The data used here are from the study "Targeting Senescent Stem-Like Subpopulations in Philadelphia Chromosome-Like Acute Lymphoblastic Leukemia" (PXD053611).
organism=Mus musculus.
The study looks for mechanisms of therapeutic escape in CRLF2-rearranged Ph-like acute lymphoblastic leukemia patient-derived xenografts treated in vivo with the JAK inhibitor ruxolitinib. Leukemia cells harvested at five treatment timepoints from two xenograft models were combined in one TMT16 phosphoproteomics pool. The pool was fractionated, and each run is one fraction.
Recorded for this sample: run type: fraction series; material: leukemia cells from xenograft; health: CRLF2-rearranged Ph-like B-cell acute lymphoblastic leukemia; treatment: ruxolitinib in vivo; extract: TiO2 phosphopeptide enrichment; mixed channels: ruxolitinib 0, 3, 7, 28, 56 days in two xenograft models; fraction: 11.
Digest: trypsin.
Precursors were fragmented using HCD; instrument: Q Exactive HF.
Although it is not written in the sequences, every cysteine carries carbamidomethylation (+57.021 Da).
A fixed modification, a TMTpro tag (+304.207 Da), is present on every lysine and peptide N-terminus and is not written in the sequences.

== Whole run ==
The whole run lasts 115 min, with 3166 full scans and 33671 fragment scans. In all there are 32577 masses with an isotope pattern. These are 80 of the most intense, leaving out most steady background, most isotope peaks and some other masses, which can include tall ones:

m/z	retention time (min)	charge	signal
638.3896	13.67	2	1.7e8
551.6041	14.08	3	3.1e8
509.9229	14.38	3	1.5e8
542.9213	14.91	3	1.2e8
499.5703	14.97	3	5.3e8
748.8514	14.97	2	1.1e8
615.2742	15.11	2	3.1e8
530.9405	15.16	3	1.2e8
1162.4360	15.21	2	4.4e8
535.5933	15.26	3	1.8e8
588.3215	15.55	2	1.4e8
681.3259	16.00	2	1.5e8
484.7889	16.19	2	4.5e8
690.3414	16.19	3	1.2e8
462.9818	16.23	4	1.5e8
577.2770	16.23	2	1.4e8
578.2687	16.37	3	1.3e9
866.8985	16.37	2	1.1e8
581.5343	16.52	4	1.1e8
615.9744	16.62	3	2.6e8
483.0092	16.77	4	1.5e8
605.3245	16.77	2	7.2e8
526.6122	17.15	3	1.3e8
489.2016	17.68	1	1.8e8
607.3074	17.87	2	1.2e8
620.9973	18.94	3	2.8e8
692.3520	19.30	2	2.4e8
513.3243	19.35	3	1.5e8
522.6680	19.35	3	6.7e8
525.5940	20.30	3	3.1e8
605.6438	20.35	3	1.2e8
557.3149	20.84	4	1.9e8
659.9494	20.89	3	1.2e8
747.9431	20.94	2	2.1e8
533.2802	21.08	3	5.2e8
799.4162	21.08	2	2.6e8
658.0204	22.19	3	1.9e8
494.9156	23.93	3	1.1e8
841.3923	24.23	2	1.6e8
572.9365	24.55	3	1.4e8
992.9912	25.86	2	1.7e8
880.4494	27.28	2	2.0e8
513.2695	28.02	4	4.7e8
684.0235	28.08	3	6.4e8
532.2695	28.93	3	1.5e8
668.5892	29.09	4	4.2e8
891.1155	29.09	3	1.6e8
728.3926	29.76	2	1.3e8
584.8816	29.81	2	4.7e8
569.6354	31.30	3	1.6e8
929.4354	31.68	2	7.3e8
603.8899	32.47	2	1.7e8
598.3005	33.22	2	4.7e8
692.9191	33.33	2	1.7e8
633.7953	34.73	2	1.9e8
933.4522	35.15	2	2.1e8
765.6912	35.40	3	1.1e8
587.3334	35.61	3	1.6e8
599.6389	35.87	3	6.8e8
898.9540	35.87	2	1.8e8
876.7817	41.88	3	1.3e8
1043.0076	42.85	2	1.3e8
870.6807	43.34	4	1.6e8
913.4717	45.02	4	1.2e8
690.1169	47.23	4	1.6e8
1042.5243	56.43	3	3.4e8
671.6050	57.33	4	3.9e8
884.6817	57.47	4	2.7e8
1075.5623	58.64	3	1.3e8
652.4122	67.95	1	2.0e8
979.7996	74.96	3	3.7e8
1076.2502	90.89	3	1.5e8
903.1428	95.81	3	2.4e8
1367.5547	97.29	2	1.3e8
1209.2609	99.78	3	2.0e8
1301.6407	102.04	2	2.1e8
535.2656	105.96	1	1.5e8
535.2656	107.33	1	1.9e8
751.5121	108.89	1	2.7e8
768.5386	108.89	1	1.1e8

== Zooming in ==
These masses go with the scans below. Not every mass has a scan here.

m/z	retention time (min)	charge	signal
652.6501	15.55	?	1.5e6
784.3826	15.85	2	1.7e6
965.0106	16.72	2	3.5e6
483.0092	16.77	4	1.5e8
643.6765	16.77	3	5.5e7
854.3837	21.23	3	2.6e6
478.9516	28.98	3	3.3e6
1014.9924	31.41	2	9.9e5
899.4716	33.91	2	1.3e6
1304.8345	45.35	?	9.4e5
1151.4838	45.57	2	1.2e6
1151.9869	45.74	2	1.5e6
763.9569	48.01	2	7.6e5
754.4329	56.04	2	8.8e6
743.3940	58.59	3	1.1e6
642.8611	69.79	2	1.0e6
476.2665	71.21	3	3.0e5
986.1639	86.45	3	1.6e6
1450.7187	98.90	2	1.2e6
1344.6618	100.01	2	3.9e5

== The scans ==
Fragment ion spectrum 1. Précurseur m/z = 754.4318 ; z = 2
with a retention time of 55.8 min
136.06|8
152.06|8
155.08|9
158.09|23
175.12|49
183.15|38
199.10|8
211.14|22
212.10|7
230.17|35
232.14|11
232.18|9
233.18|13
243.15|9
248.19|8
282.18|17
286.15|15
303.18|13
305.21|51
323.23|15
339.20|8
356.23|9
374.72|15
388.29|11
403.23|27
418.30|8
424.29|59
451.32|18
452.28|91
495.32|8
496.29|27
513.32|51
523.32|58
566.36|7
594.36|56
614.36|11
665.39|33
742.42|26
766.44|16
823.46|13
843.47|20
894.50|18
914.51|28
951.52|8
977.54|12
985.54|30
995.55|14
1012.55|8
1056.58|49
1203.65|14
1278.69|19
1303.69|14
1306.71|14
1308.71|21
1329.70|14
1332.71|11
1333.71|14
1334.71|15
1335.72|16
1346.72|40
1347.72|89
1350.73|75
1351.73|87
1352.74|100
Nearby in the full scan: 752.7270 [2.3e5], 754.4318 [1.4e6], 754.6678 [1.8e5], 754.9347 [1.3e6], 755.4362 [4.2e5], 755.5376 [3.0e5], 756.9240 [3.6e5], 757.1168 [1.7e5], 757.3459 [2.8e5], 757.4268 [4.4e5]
Proposed peptide: FAAATGATPIAGR (very high)
Marked peaks: y1+ = 175.12, y2+ = 232.14, y3+ = 303.18, y5+ = 513.32, y6+ = 614.36, y8+ = 742.42, y9+ = 843.47, y10+ = 914.51, y11+ = 985.54, y12+ = 1056.58, b1+ = 452.28, b2+ = 523.32, b3+ = 594.36, b4+ = 665.39, b5+ = 766.44, b6+ = 823.46, b7+ = 894.50, b8+ = 995.55, y1-NH3+ = 158.09, y3-NH3+ = 286.15, y5-NH3+ = 496.29, b8-H2O+ = 977.54, a1+ = 424.29, a2+ = 495.32, a3+ = 566.36, int. PI-CO = 183.15, int. PI = 211.14, int. PIA = 282.18, int. PIAG = 339.20, tag ion = 305.21

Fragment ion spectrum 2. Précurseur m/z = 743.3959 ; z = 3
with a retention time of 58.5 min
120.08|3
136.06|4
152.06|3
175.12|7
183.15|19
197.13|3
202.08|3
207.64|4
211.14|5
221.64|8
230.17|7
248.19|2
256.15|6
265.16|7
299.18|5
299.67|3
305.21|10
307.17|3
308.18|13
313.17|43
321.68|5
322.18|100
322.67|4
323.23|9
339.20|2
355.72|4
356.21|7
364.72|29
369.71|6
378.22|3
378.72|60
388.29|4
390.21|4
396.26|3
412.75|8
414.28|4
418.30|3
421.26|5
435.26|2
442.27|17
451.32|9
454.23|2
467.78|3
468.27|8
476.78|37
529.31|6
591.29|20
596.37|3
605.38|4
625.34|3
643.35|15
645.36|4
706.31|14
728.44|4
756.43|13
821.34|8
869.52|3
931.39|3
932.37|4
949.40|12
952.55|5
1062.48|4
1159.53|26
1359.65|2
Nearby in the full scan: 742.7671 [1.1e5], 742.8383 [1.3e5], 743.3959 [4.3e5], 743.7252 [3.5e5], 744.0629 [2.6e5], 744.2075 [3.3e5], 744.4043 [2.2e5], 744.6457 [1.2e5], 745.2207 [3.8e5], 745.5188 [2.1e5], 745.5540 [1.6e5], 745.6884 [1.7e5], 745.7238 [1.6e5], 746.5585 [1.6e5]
Proposed peptide: unidentified

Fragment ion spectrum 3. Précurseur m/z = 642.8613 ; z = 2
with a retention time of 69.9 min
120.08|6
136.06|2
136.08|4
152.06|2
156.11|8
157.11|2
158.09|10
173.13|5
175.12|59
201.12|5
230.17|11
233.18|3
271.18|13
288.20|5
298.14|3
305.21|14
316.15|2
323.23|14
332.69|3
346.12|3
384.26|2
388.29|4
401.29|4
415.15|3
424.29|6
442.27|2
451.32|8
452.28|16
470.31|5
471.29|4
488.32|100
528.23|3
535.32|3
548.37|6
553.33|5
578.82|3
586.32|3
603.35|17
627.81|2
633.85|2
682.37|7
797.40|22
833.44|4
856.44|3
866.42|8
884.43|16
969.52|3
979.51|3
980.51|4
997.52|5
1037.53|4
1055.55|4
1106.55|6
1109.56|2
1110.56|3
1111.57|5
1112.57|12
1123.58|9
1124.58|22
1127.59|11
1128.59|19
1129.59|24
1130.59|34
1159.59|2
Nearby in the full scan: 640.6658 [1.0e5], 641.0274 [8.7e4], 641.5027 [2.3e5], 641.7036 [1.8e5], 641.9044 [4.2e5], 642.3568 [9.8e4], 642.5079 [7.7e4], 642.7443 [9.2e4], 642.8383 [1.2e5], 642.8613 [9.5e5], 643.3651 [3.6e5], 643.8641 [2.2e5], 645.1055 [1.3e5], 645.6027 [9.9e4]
Proposed peptide: FTEDSLLR (very high)
Marked peaks: y1+ = 175.12, y2+ = 288.20, y3+ = 401.29, y4+ = 488.32, y5+ = 603.35, y7+ = 833.44, b1+ = 452.28, b2+ = 553.33, b3+ = 682.37, b4+ = 797.40, b5+ = 884.43, b6+ = 997.52, y1-H2O+ = 157.11, y1-NH3+ = 158.09, y2-NH3+ = 271.18, y3-NH3+ = 384.26, y4-H2O+ = 470.31, y4-NH3+ = 471.29, y5-NH3+ = 586.32, b2-H2O+ = 535.32, b5-H2O+ = 866.42, b6-H2O+ = 979.51, a1+ = 424.29, a5+ = 856.44, a6+ = 969.52, parent-H2O++ = 633.85, int. SL-CO = 173.13, int. SL = 201.12, int. DSL-H2O = 298.14, int. DSL = 316.15, int. TED = 346.12, imm(F) = 120.08, tag ion = 305.21, b6-H2O+ 13C = 980.51

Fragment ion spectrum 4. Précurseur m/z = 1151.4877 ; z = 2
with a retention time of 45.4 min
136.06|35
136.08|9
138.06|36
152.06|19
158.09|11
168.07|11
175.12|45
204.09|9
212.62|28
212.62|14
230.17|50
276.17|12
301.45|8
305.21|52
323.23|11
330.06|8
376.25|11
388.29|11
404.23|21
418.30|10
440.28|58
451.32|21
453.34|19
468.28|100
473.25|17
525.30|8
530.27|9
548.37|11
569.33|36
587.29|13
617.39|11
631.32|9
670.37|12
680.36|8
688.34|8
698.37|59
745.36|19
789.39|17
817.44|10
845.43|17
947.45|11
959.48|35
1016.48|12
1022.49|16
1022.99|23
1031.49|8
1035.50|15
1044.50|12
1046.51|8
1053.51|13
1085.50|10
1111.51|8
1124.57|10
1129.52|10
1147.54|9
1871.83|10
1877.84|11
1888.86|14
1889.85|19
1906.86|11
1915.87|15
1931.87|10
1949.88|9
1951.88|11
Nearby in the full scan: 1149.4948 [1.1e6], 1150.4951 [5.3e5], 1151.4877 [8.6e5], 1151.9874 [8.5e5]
Proposed peptide: YTEFNSS(ph)TTGTGTS(ph)QTR (low); or YTEFNSSTT(ph)GTGTS(ph)QTR (very low); or YTEFNSST(ph)TGTGTS(ph)QTR (very low)
Same sequence; the site is what is uncertain.
Marked peaks, assuming the first: y1+ = 175.12, y2+ = 276.17, y3+ = 404.23, b1+ = 468.28, b2+ = 569.33, b3+ = 698.37, b4+ = 845.43, b5+ = 959.48, b6+ = 1046.51, y1-NH3+ = 158.09, y4-H3PO4+ = 473.25, y6-H3PO4+ = 631.32, y8-H3PO4+ = 789.39, b3-H2O+ = 680.36, a1+ = 440.28, a3+ = 670.37, a4+ = 817.44, imm(Y) = 136.08, tag ion = 305.21

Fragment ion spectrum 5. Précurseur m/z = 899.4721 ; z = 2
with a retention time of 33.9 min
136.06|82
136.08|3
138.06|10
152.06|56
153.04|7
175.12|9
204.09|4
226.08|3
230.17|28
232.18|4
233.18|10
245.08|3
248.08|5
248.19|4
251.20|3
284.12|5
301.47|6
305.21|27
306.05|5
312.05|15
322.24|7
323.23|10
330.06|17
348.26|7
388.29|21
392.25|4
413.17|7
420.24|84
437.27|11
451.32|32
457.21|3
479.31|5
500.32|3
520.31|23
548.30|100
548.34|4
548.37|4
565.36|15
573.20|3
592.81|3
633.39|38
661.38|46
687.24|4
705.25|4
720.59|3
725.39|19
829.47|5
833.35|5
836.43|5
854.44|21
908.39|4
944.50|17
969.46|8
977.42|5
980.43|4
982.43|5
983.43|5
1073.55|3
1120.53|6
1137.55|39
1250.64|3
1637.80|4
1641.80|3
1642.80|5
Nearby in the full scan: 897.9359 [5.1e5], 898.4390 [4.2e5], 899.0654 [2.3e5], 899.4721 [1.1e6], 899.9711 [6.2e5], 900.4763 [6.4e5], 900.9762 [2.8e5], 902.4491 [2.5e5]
Proposed peptide: DQLPADECNK (very high)
Marked peaks: y1+ = 451.32, y2+ = 565.36, y3+ = 725.39, y4+ = 854.44, y5+ = 969.46, y7+ = 1137.55, y8+ = 1250.64, b1+ = 420.24, b2+ = 548.30, b3+ = 661.38, b5+ = 829.47, b6+ = 944.50, b7+ = 1073.55, y2-NH3+ = 548.34, y4-H2O+ = 836.43, y7-NH3+ = 1120.53, a1+ = 392.25, a2+ = 520.31, a3+ = 633.39, int. DE = 245.08, int. PAD = 284.12, int. PADE = 413.17, int. PADEC = 573.20, int. PADECN = 687.24, tag ion = 305.21

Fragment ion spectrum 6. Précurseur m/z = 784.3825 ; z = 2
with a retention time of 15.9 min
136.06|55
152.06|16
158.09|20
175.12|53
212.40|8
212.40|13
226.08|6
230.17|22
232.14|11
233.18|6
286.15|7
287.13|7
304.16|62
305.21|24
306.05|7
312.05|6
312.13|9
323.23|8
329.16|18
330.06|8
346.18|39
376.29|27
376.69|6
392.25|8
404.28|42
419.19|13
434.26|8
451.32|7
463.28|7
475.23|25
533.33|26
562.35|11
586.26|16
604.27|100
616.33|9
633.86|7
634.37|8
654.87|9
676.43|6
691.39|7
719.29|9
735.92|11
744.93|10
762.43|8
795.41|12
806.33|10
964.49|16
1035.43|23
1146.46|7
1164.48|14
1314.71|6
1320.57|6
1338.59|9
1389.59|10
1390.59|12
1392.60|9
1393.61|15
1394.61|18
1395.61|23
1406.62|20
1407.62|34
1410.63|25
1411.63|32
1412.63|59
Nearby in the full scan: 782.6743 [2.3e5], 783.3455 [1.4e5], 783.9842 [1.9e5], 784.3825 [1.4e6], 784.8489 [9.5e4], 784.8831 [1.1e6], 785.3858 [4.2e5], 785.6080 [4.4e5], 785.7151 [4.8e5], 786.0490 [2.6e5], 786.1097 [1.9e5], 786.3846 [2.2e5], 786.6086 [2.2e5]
Proposed peptide: VETQSDEENGR (very high)
Marked peaks: y1+ = 175.12, y2+ = 232.14, y3+ = 346.18, y4+ = 475.23, y5+ = 604.27, y6+ = 719.29, y7+ = 806.33, y9+ = 1035.43, y10+ = 1164.48, b1+ = 404.28, b2+ = 533.33, b3+ = 634.37, b4+ = 762.43, b6+ = 964.49, y1-NH3+ = 158.09, y3-NH3+ = 329.16, y5-H2O+ = 586.26, y10-H2O+ = 1146.46, a1+ = 376.29, tag ion = 305.21

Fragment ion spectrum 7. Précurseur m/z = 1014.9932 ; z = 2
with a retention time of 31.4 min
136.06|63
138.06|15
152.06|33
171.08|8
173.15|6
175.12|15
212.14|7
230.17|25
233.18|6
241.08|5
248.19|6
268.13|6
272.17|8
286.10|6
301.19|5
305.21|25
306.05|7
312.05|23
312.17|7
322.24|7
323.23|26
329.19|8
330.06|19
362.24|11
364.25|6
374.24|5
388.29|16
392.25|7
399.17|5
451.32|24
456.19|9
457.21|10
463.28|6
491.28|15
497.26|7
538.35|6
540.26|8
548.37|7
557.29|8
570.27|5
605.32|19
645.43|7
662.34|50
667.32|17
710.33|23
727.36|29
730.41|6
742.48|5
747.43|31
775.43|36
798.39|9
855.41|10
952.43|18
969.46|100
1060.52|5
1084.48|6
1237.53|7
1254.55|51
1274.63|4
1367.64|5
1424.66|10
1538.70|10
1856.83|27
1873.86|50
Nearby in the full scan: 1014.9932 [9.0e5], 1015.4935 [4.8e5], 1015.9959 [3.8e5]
Proposed peptide: GENGLP(ox)GDNGAP(ox)GPMGPR (moderate)
Marked peaks: y1+ = 175.12, y2+ = 272.17, y3+ = 329.19, y5+ = 557.29, y7+ = 727.36, y8+ = 798.39, y9+ = 855.41, y10+ = 969.46, y11+ = 1084.48, y13+ = 1254.55, y14+ = 1367.64, y15+ = 1424.66, y16+ = 1538.70, b1+ = 362.24, b2+ = 491.28, b3+ = 605.32, b4+ = 662.34, b5+ = 775.43, b8+ = 1060.52, y3-NH3+ = 312.17, y5-NH3+ = 540.26, y7-NH3+ = 710.33, y10-NH3+ = 952.43, y13-NH3+ = 1237.53, a2+ = 463.28, a5+ = 747.43, int. P(ox)G = 171.08, int. P(ox)GP = 268.13, int. P(ox)GD = 286.10, int. P(ox)GPM = 399.17, int. P(ox)GPMG = 456.19, tag ion = 305.21

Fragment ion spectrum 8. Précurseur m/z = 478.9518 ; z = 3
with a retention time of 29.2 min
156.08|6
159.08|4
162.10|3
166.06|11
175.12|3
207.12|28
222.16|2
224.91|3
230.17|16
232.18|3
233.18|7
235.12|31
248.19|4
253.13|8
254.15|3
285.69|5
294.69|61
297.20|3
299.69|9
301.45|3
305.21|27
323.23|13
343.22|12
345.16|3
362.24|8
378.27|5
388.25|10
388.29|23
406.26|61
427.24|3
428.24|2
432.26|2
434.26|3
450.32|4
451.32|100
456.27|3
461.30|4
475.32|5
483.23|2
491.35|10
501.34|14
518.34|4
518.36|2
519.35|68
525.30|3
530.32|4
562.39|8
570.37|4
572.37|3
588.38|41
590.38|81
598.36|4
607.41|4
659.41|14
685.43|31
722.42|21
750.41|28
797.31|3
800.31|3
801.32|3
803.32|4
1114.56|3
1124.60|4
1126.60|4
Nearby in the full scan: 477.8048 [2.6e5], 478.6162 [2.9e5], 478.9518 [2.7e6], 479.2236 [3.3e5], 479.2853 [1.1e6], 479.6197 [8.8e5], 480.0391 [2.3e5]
Proposed peptide: TIACPHK (very high)
Marked peaks: y1+ = 451.32, y2+ = 588.38, y2++ = 294.69, y3+ = 685.43, y3++ = 343.22, b1+ = 406.26, b2+ = 519.35, b3+ = 590.38, b4+ = 750.41, y2-H2O+ = 570.37, b2-H2O+ = 501.34, b3-H2O+ = 572.37, a1+ = 378.27, a2+ = 491.35, a3+ = 562.39, a4+ = 722.42, int. PH-CO = 207.12, int. PH = 235.12, int. IAC = 345.16, tag ion = 305.21

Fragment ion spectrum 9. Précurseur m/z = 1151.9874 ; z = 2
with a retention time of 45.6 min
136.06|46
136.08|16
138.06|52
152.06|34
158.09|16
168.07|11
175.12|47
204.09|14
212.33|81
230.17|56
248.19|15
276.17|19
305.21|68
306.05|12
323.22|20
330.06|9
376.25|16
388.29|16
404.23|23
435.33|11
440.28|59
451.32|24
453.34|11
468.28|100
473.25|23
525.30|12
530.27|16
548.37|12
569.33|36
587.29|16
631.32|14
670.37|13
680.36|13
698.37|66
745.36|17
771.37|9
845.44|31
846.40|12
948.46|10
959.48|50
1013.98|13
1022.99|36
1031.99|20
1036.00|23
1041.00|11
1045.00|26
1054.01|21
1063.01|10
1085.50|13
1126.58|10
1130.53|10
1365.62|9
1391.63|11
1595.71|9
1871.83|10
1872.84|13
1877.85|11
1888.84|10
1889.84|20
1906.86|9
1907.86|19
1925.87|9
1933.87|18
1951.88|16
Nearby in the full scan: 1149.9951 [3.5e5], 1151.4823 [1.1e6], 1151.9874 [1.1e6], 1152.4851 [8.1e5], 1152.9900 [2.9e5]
Proposed peptide: YTEFNSS(ph)TTGTGTS(ph)QTR at M+1 (very low); or YTEFNS(ph)STTGTGTS(ph)QTR at M+1 (very low); or YTEFNSST(ph)TGTGTS(ph)QTR at M+1 (very low); or YTEFNSSTTGT(ph)GTS(ph)QTR at M+1 (very low)
Same sequence; the site is what is uncertain.
Marked peaks, assuming the first: y1+ = 175.12, y2+ = 276.17, y3+ = 404.23, b1+ = 468.28, b2+ = 569.33, b3+ = 698.37, b4+ = 845.44, b5+ = 959.48, y1-NH3+ = 158.09, y4-H3PO4+ = 473.25, y6-H3PO4+ = 631.32, b3-H2O+ = 680.36, a1+ = 440.28, a3+ = 670.37, imm(Y) = 136.08, tag ion = 305.21

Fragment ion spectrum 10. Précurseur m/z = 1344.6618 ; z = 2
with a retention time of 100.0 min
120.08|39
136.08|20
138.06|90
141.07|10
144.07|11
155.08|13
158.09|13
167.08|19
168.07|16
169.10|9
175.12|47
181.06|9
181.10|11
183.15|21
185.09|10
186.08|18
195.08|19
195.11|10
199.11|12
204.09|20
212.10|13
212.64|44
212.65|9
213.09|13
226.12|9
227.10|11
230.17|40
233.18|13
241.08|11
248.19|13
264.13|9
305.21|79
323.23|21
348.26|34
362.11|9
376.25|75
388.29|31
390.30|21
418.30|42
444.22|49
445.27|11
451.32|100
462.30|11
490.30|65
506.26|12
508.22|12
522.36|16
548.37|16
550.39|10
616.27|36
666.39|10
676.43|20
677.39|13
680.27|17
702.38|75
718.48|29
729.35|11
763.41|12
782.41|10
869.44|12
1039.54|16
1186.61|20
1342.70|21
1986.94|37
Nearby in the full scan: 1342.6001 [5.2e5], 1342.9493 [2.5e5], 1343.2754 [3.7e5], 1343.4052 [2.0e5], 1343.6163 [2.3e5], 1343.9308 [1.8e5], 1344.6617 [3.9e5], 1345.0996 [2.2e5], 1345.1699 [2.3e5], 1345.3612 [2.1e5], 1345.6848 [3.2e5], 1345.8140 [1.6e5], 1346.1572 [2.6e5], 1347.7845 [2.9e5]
Proposed peptide: ANPDPNCCLGVFGLSLYTTER (very high)
Marked peaks: y1+ = 175.12, y4+ = 506.26, y6+ = 782.41, y7+ = 869.44, y9+ = 1039.54, y10+ = 1186.61, y12+ = 1342.70, y17+ = 1986.94, b1+ = 376.25, b2+ = 490.30, b4+ = 702.38, y1-NH3+ = 158.09, a1+ = 348.26, a2+ = 462.30, imm(F) = 120.08, imm(Y) = 136.08, tag ion = 305.21

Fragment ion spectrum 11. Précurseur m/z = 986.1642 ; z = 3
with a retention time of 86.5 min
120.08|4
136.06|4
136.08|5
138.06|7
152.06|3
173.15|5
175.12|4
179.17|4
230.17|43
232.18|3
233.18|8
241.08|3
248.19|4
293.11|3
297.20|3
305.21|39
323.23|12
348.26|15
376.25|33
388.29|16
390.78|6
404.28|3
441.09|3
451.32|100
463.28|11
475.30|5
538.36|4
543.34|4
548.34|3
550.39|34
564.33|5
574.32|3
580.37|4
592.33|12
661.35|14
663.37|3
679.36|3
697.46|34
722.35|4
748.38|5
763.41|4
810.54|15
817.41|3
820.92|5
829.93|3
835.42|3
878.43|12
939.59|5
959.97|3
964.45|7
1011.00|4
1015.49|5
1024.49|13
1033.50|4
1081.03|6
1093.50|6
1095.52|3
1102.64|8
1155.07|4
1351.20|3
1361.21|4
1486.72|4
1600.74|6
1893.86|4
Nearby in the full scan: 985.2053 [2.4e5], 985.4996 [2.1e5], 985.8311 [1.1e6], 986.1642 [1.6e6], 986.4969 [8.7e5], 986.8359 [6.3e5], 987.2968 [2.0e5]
Proposed peptide: ASESS(ph)SEEKDDYEIFVK at M+1 (low); or ASESSS(ph)EEKDDYEIFVK at M+1 (very low); or ASES(ph)SSEEKDDYEIFVK at M+1 (very low)
Same sequence; the site is what is uncertain.
Marked peaks, assuming the first: y1+ = 451.32, y2+ = 550.39, y3+ = 697.46, y4+ = 810.54, y5+ = 939.59, y6+ = 1102.64, b1+ = 376.25, b2+ = 463.28, b3+ = 592.33, b4+ = 679.36, b3-H2O+ = 574.32, b4-H2O+ = 661.35, b5-H3PO4+ = 748.38, b6-H3PO4+ = 835.42, b7-H3PO4+ = 964.45, b8-H3PO4+ = 1093.50, b9-H3PO4++ = 763.41, b10-H3PO4++ = 820.92, b11-H3PO4++ = 878.43, b12-H3PO4++ = 959.97, b13-H3PO4++ = 1024.49, b14-H3PO4++ = 1081.03, a1+ = 348.26, a3+ = 564.33, int. YE = 293.11, int. KD = 548.34, int. KDD = 663.37, imm(F) = 120.08, imm(Y) = 136.08, tag ion = 305.21

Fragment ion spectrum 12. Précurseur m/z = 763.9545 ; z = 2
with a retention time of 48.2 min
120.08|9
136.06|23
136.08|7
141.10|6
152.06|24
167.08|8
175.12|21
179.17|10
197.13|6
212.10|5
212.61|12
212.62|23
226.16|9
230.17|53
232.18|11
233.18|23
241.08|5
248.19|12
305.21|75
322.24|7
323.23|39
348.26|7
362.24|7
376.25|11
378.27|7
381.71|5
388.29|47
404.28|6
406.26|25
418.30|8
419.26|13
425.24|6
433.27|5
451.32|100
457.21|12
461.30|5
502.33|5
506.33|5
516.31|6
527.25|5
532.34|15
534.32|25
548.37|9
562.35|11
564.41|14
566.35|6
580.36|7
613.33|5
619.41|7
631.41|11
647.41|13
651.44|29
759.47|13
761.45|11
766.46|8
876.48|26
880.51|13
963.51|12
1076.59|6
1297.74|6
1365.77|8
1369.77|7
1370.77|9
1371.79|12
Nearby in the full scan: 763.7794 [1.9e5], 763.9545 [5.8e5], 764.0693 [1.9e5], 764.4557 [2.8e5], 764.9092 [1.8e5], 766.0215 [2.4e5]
Proposed peptide: TQLNDSLK (very high)
Marked peaks: y1+ = 451.32, y2+ = 564.41, y3+ = 651.44, y4+ = 766.46, y5+ = 880.51, b1+ = 406.26, b2+ = 534.32, b3+ = 647.41, b4+ = 761.45, b5+ = 876.48, b6+ = 963.51, b7+ = 1076.59, b2-H2O+ = 516.31, a1+ = 378.27, a2+ = 506.33, a3+ = 619.41, tag ion = 305.21

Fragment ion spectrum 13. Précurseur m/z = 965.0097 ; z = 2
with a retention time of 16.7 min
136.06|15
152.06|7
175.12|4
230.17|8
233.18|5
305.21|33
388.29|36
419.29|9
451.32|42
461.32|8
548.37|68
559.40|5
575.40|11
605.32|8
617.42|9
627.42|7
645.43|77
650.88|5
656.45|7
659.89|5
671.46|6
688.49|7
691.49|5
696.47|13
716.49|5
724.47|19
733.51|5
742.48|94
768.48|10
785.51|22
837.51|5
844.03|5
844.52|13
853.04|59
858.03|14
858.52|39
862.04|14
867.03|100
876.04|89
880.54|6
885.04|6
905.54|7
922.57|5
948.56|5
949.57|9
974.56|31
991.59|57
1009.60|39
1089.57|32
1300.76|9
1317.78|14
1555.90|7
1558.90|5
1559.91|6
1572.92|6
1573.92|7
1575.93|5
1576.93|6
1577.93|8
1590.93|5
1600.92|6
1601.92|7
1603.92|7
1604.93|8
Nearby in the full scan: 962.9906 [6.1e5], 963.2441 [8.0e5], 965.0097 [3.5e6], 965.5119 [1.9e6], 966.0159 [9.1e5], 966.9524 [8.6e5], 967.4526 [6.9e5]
Proposed peptide: RRVS(ph)HS(ph)PPPK (very high)
Marked peaks: y1+ = 451.32, y2+ = 548.37, y3+ = 645.43, y4+ = 742.48, b1+ = 461.32, b2+ = 617.42, b3+ = 716.49, y3-H2O+ = 627.42, y4-H2O+ = 724.47, y6-H3PO4+ = 948.56, b4-H3PO4+ = 785.51, b5-H3PO4+ = 922.57, b6-H3PO4+ = 1089.57, a3+ = 688.49, tag ion = 305.21

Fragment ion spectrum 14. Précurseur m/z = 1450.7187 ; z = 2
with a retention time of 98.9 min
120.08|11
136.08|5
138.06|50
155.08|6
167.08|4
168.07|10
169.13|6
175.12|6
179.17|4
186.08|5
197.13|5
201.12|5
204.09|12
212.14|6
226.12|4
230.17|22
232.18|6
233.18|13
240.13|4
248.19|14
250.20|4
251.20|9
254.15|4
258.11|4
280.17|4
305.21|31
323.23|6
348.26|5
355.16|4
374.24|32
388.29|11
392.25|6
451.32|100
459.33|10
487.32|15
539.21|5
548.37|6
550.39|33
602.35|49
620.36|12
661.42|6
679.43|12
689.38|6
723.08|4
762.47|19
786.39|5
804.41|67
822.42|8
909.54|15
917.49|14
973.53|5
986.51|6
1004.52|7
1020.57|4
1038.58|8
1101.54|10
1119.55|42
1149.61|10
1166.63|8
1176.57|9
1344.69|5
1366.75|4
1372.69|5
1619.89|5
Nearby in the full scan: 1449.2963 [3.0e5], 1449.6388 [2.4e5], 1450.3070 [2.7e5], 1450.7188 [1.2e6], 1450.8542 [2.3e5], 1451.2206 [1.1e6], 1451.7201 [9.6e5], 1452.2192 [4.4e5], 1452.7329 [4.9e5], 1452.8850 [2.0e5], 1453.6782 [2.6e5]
Proposed peptide: S(ph)LDSDLSDGPVTVQEFM(ox)EVK (high); or SLDS(ph)DLSDGPVTVQEFM(ox)EVK (very low)
Same sequence; the site is what is uncertain.
Marked peaks, assuming the first: y1+ = 451.32, y2+ = 550.39, y3+ = 679.43, y5+ = 973.53, y3-H2O+ = 661.42, y4-CH4SO+ = 762.47, y5-CH4SO+ = 909.54, y6-CH4SO+ = 1038.58, y7-CH4SO+ = 1166.63, y9-CH4SO+ = 1366.75, y12-CH4SO+ = 1619.89, b2-H3PO4+ = 487.32, b3-H3PO4+ = 602.35, b4-H3PO4+ = 689.38, b5-H3PO4+ = 804.41, b6-H3PO4+ = 917.49, b7-H3PO4+ = 1004.52, b8-H3PO4+ = 1119.55, b9-H3PO4+ = 1176.57, b11-H3PO4+ = 1372.69, int. GP = 155.08, int. PV-CO = 169.13, int. PV = 197.13, int. LS = 201.12, int. GPV = 254.15, int. QE = 258.11, imm(F) = 120.08, tag ion = 305.21

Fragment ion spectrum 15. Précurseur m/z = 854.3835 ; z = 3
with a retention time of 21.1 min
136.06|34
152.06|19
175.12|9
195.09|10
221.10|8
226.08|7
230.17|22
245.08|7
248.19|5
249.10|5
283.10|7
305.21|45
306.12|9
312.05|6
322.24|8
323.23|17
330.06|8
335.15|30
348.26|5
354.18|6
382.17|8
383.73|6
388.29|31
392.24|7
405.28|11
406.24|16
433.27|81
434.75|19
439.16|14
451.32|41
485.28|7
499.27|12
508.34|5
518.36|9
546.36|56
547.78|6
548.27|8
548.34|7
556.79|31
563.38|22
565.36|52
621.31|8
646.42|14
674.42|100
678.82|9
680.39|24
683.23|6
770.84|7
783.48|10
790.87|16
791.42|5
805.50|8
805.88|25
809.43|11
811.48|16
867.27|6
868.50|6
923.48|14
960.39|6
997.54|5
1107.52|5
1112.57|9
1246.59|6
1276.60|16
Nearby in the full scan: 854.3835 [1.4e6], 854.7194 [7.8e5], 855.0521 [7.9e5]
Proposed peptide: QLQHGEDEDS(ph)DNEDNK (very high)
Marked peaks: y1+ = 451.32, y2+ = 565.36, y3+ = 680.39, y4+ = 809.43, y5+ = 923.48, b1+ = 433.27, b2+ = 546.36, b3+ = 674.42, b4+ = 811.48, b4++ = 406.24, b5+ = 868.50, b5++ = 434.75, b6+ = 997.54, b6++ = 499.27, b7+ = 1112.57, b7++ = 556.79, b8++ = 621.31, b9++ = 678.82, y2-NH3+ = 548.34, y4-H2O+ = 791.42, y7-H3PO4+ = 1107.52, b7-H2O++ = 547.78, b7-NH3++ = 548.27, b11-H3PO4++ = 770.84, a1+ = 405.28, a2+ = 518.36, a3+ = 646.42, a4+ = 783.48, int. HG = 195.09, int. ED = 245.08, int. HGED = 439.16, tag ion = 305.21

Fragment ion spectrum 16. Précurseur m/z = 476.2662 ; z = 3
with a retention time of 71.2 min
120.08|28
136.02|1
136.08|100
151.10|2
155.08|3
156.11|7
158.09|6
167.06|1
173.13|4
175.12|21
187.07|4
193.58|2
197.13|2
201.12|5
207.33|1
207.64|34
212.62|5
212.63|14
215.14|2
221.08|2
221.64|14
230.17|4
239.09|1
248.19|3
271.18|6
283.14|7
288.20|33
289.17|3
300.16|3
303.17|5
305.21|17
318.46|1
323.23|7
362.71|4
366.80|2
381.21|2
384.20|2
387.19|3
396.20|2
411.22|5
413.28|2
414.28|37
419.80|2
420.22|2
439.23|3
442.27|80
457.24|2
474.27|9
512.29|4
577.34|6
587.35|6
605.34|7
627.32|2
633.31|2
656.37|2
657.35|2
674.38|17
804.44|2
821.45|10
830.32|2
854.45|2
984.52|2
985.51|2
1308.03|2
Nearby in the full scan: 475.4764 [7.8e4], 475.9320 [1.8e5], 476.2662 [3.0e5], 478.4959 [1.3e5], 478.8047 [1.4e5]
Proposed peptide: HYFSLGEIR at M+1 (very high)
Marked peaks: y1+ = 175.12, y2+ = 288.20, y4+ = 474.27, y5+ = 587.35, y6+ = 674.38, y7+ = 821.45, y8+ = 984.52, b1+ = 442.27, b1++ = 221.64, b2+ = 605.34, b2++ = 303.17, b4++ = 420.22, y1-NH3+ = 158.09, y2-NH3+ = 271.18, y4-NH3+ = 457.24, y6-H2O+ = 656.37, y6-NH3+ = 657.35, b4-H2O++ = 411.22, a1+ = 414.28, a2+ = 577.34, int. SL-CO = 173.13, int. GE = 187.07, int. SL = 201.12, int. LGE = 300.16, int. SLGE = 387.19, imm(F) = 120.08, imm(Y) = 136.08, tag ion = 305.21

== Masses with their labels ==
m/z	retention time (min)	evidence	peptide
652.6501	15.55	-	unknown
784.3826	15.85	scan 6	VETQSDEENGR
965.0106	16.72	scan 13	RRVS(ph)HS(ph)PPPK
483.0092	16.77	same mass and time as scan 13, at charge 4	RRVS(ph)HS(ph)PPPK
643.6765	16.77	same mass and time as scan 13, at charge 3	RRVS(ph)HS(ph)PPPK
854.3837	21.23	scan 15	QLQHGEDEDS(ph)DNEDNK
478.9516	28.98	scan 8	TIACPHK
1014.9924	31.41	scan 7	GENGLP(ox)GDNGAP(ox)GPMGPR (uncertain)
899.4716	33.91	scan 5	DQLPADECNK
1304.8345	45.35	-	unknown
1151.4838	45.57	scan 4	YTEFNSS(ph)TTGTGTS(ph)QTR (site uncertain)
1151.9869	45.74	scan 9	YTEFNSS(ph)TTGTGTS(ph)QTR at M+1 (site uncertain)
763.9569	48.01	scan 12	TQLNDSLK
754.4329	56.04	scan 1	FAAATGATPIAGR
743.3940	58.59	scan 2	unknown
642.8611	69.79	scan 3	FTEDSLLR
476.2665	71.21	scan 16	HYFSLGEIR at M+1
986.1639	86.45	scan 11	ASESS(ph)SEEKDDYEIFVK at M+1 (site uncertain)
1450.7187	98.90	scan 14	S(ph)LDSDLSDGPVTVQEFM(ox)EVK (site uncertain)
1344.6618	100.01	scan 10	ANPDPNCCLGVFGLSLYTTER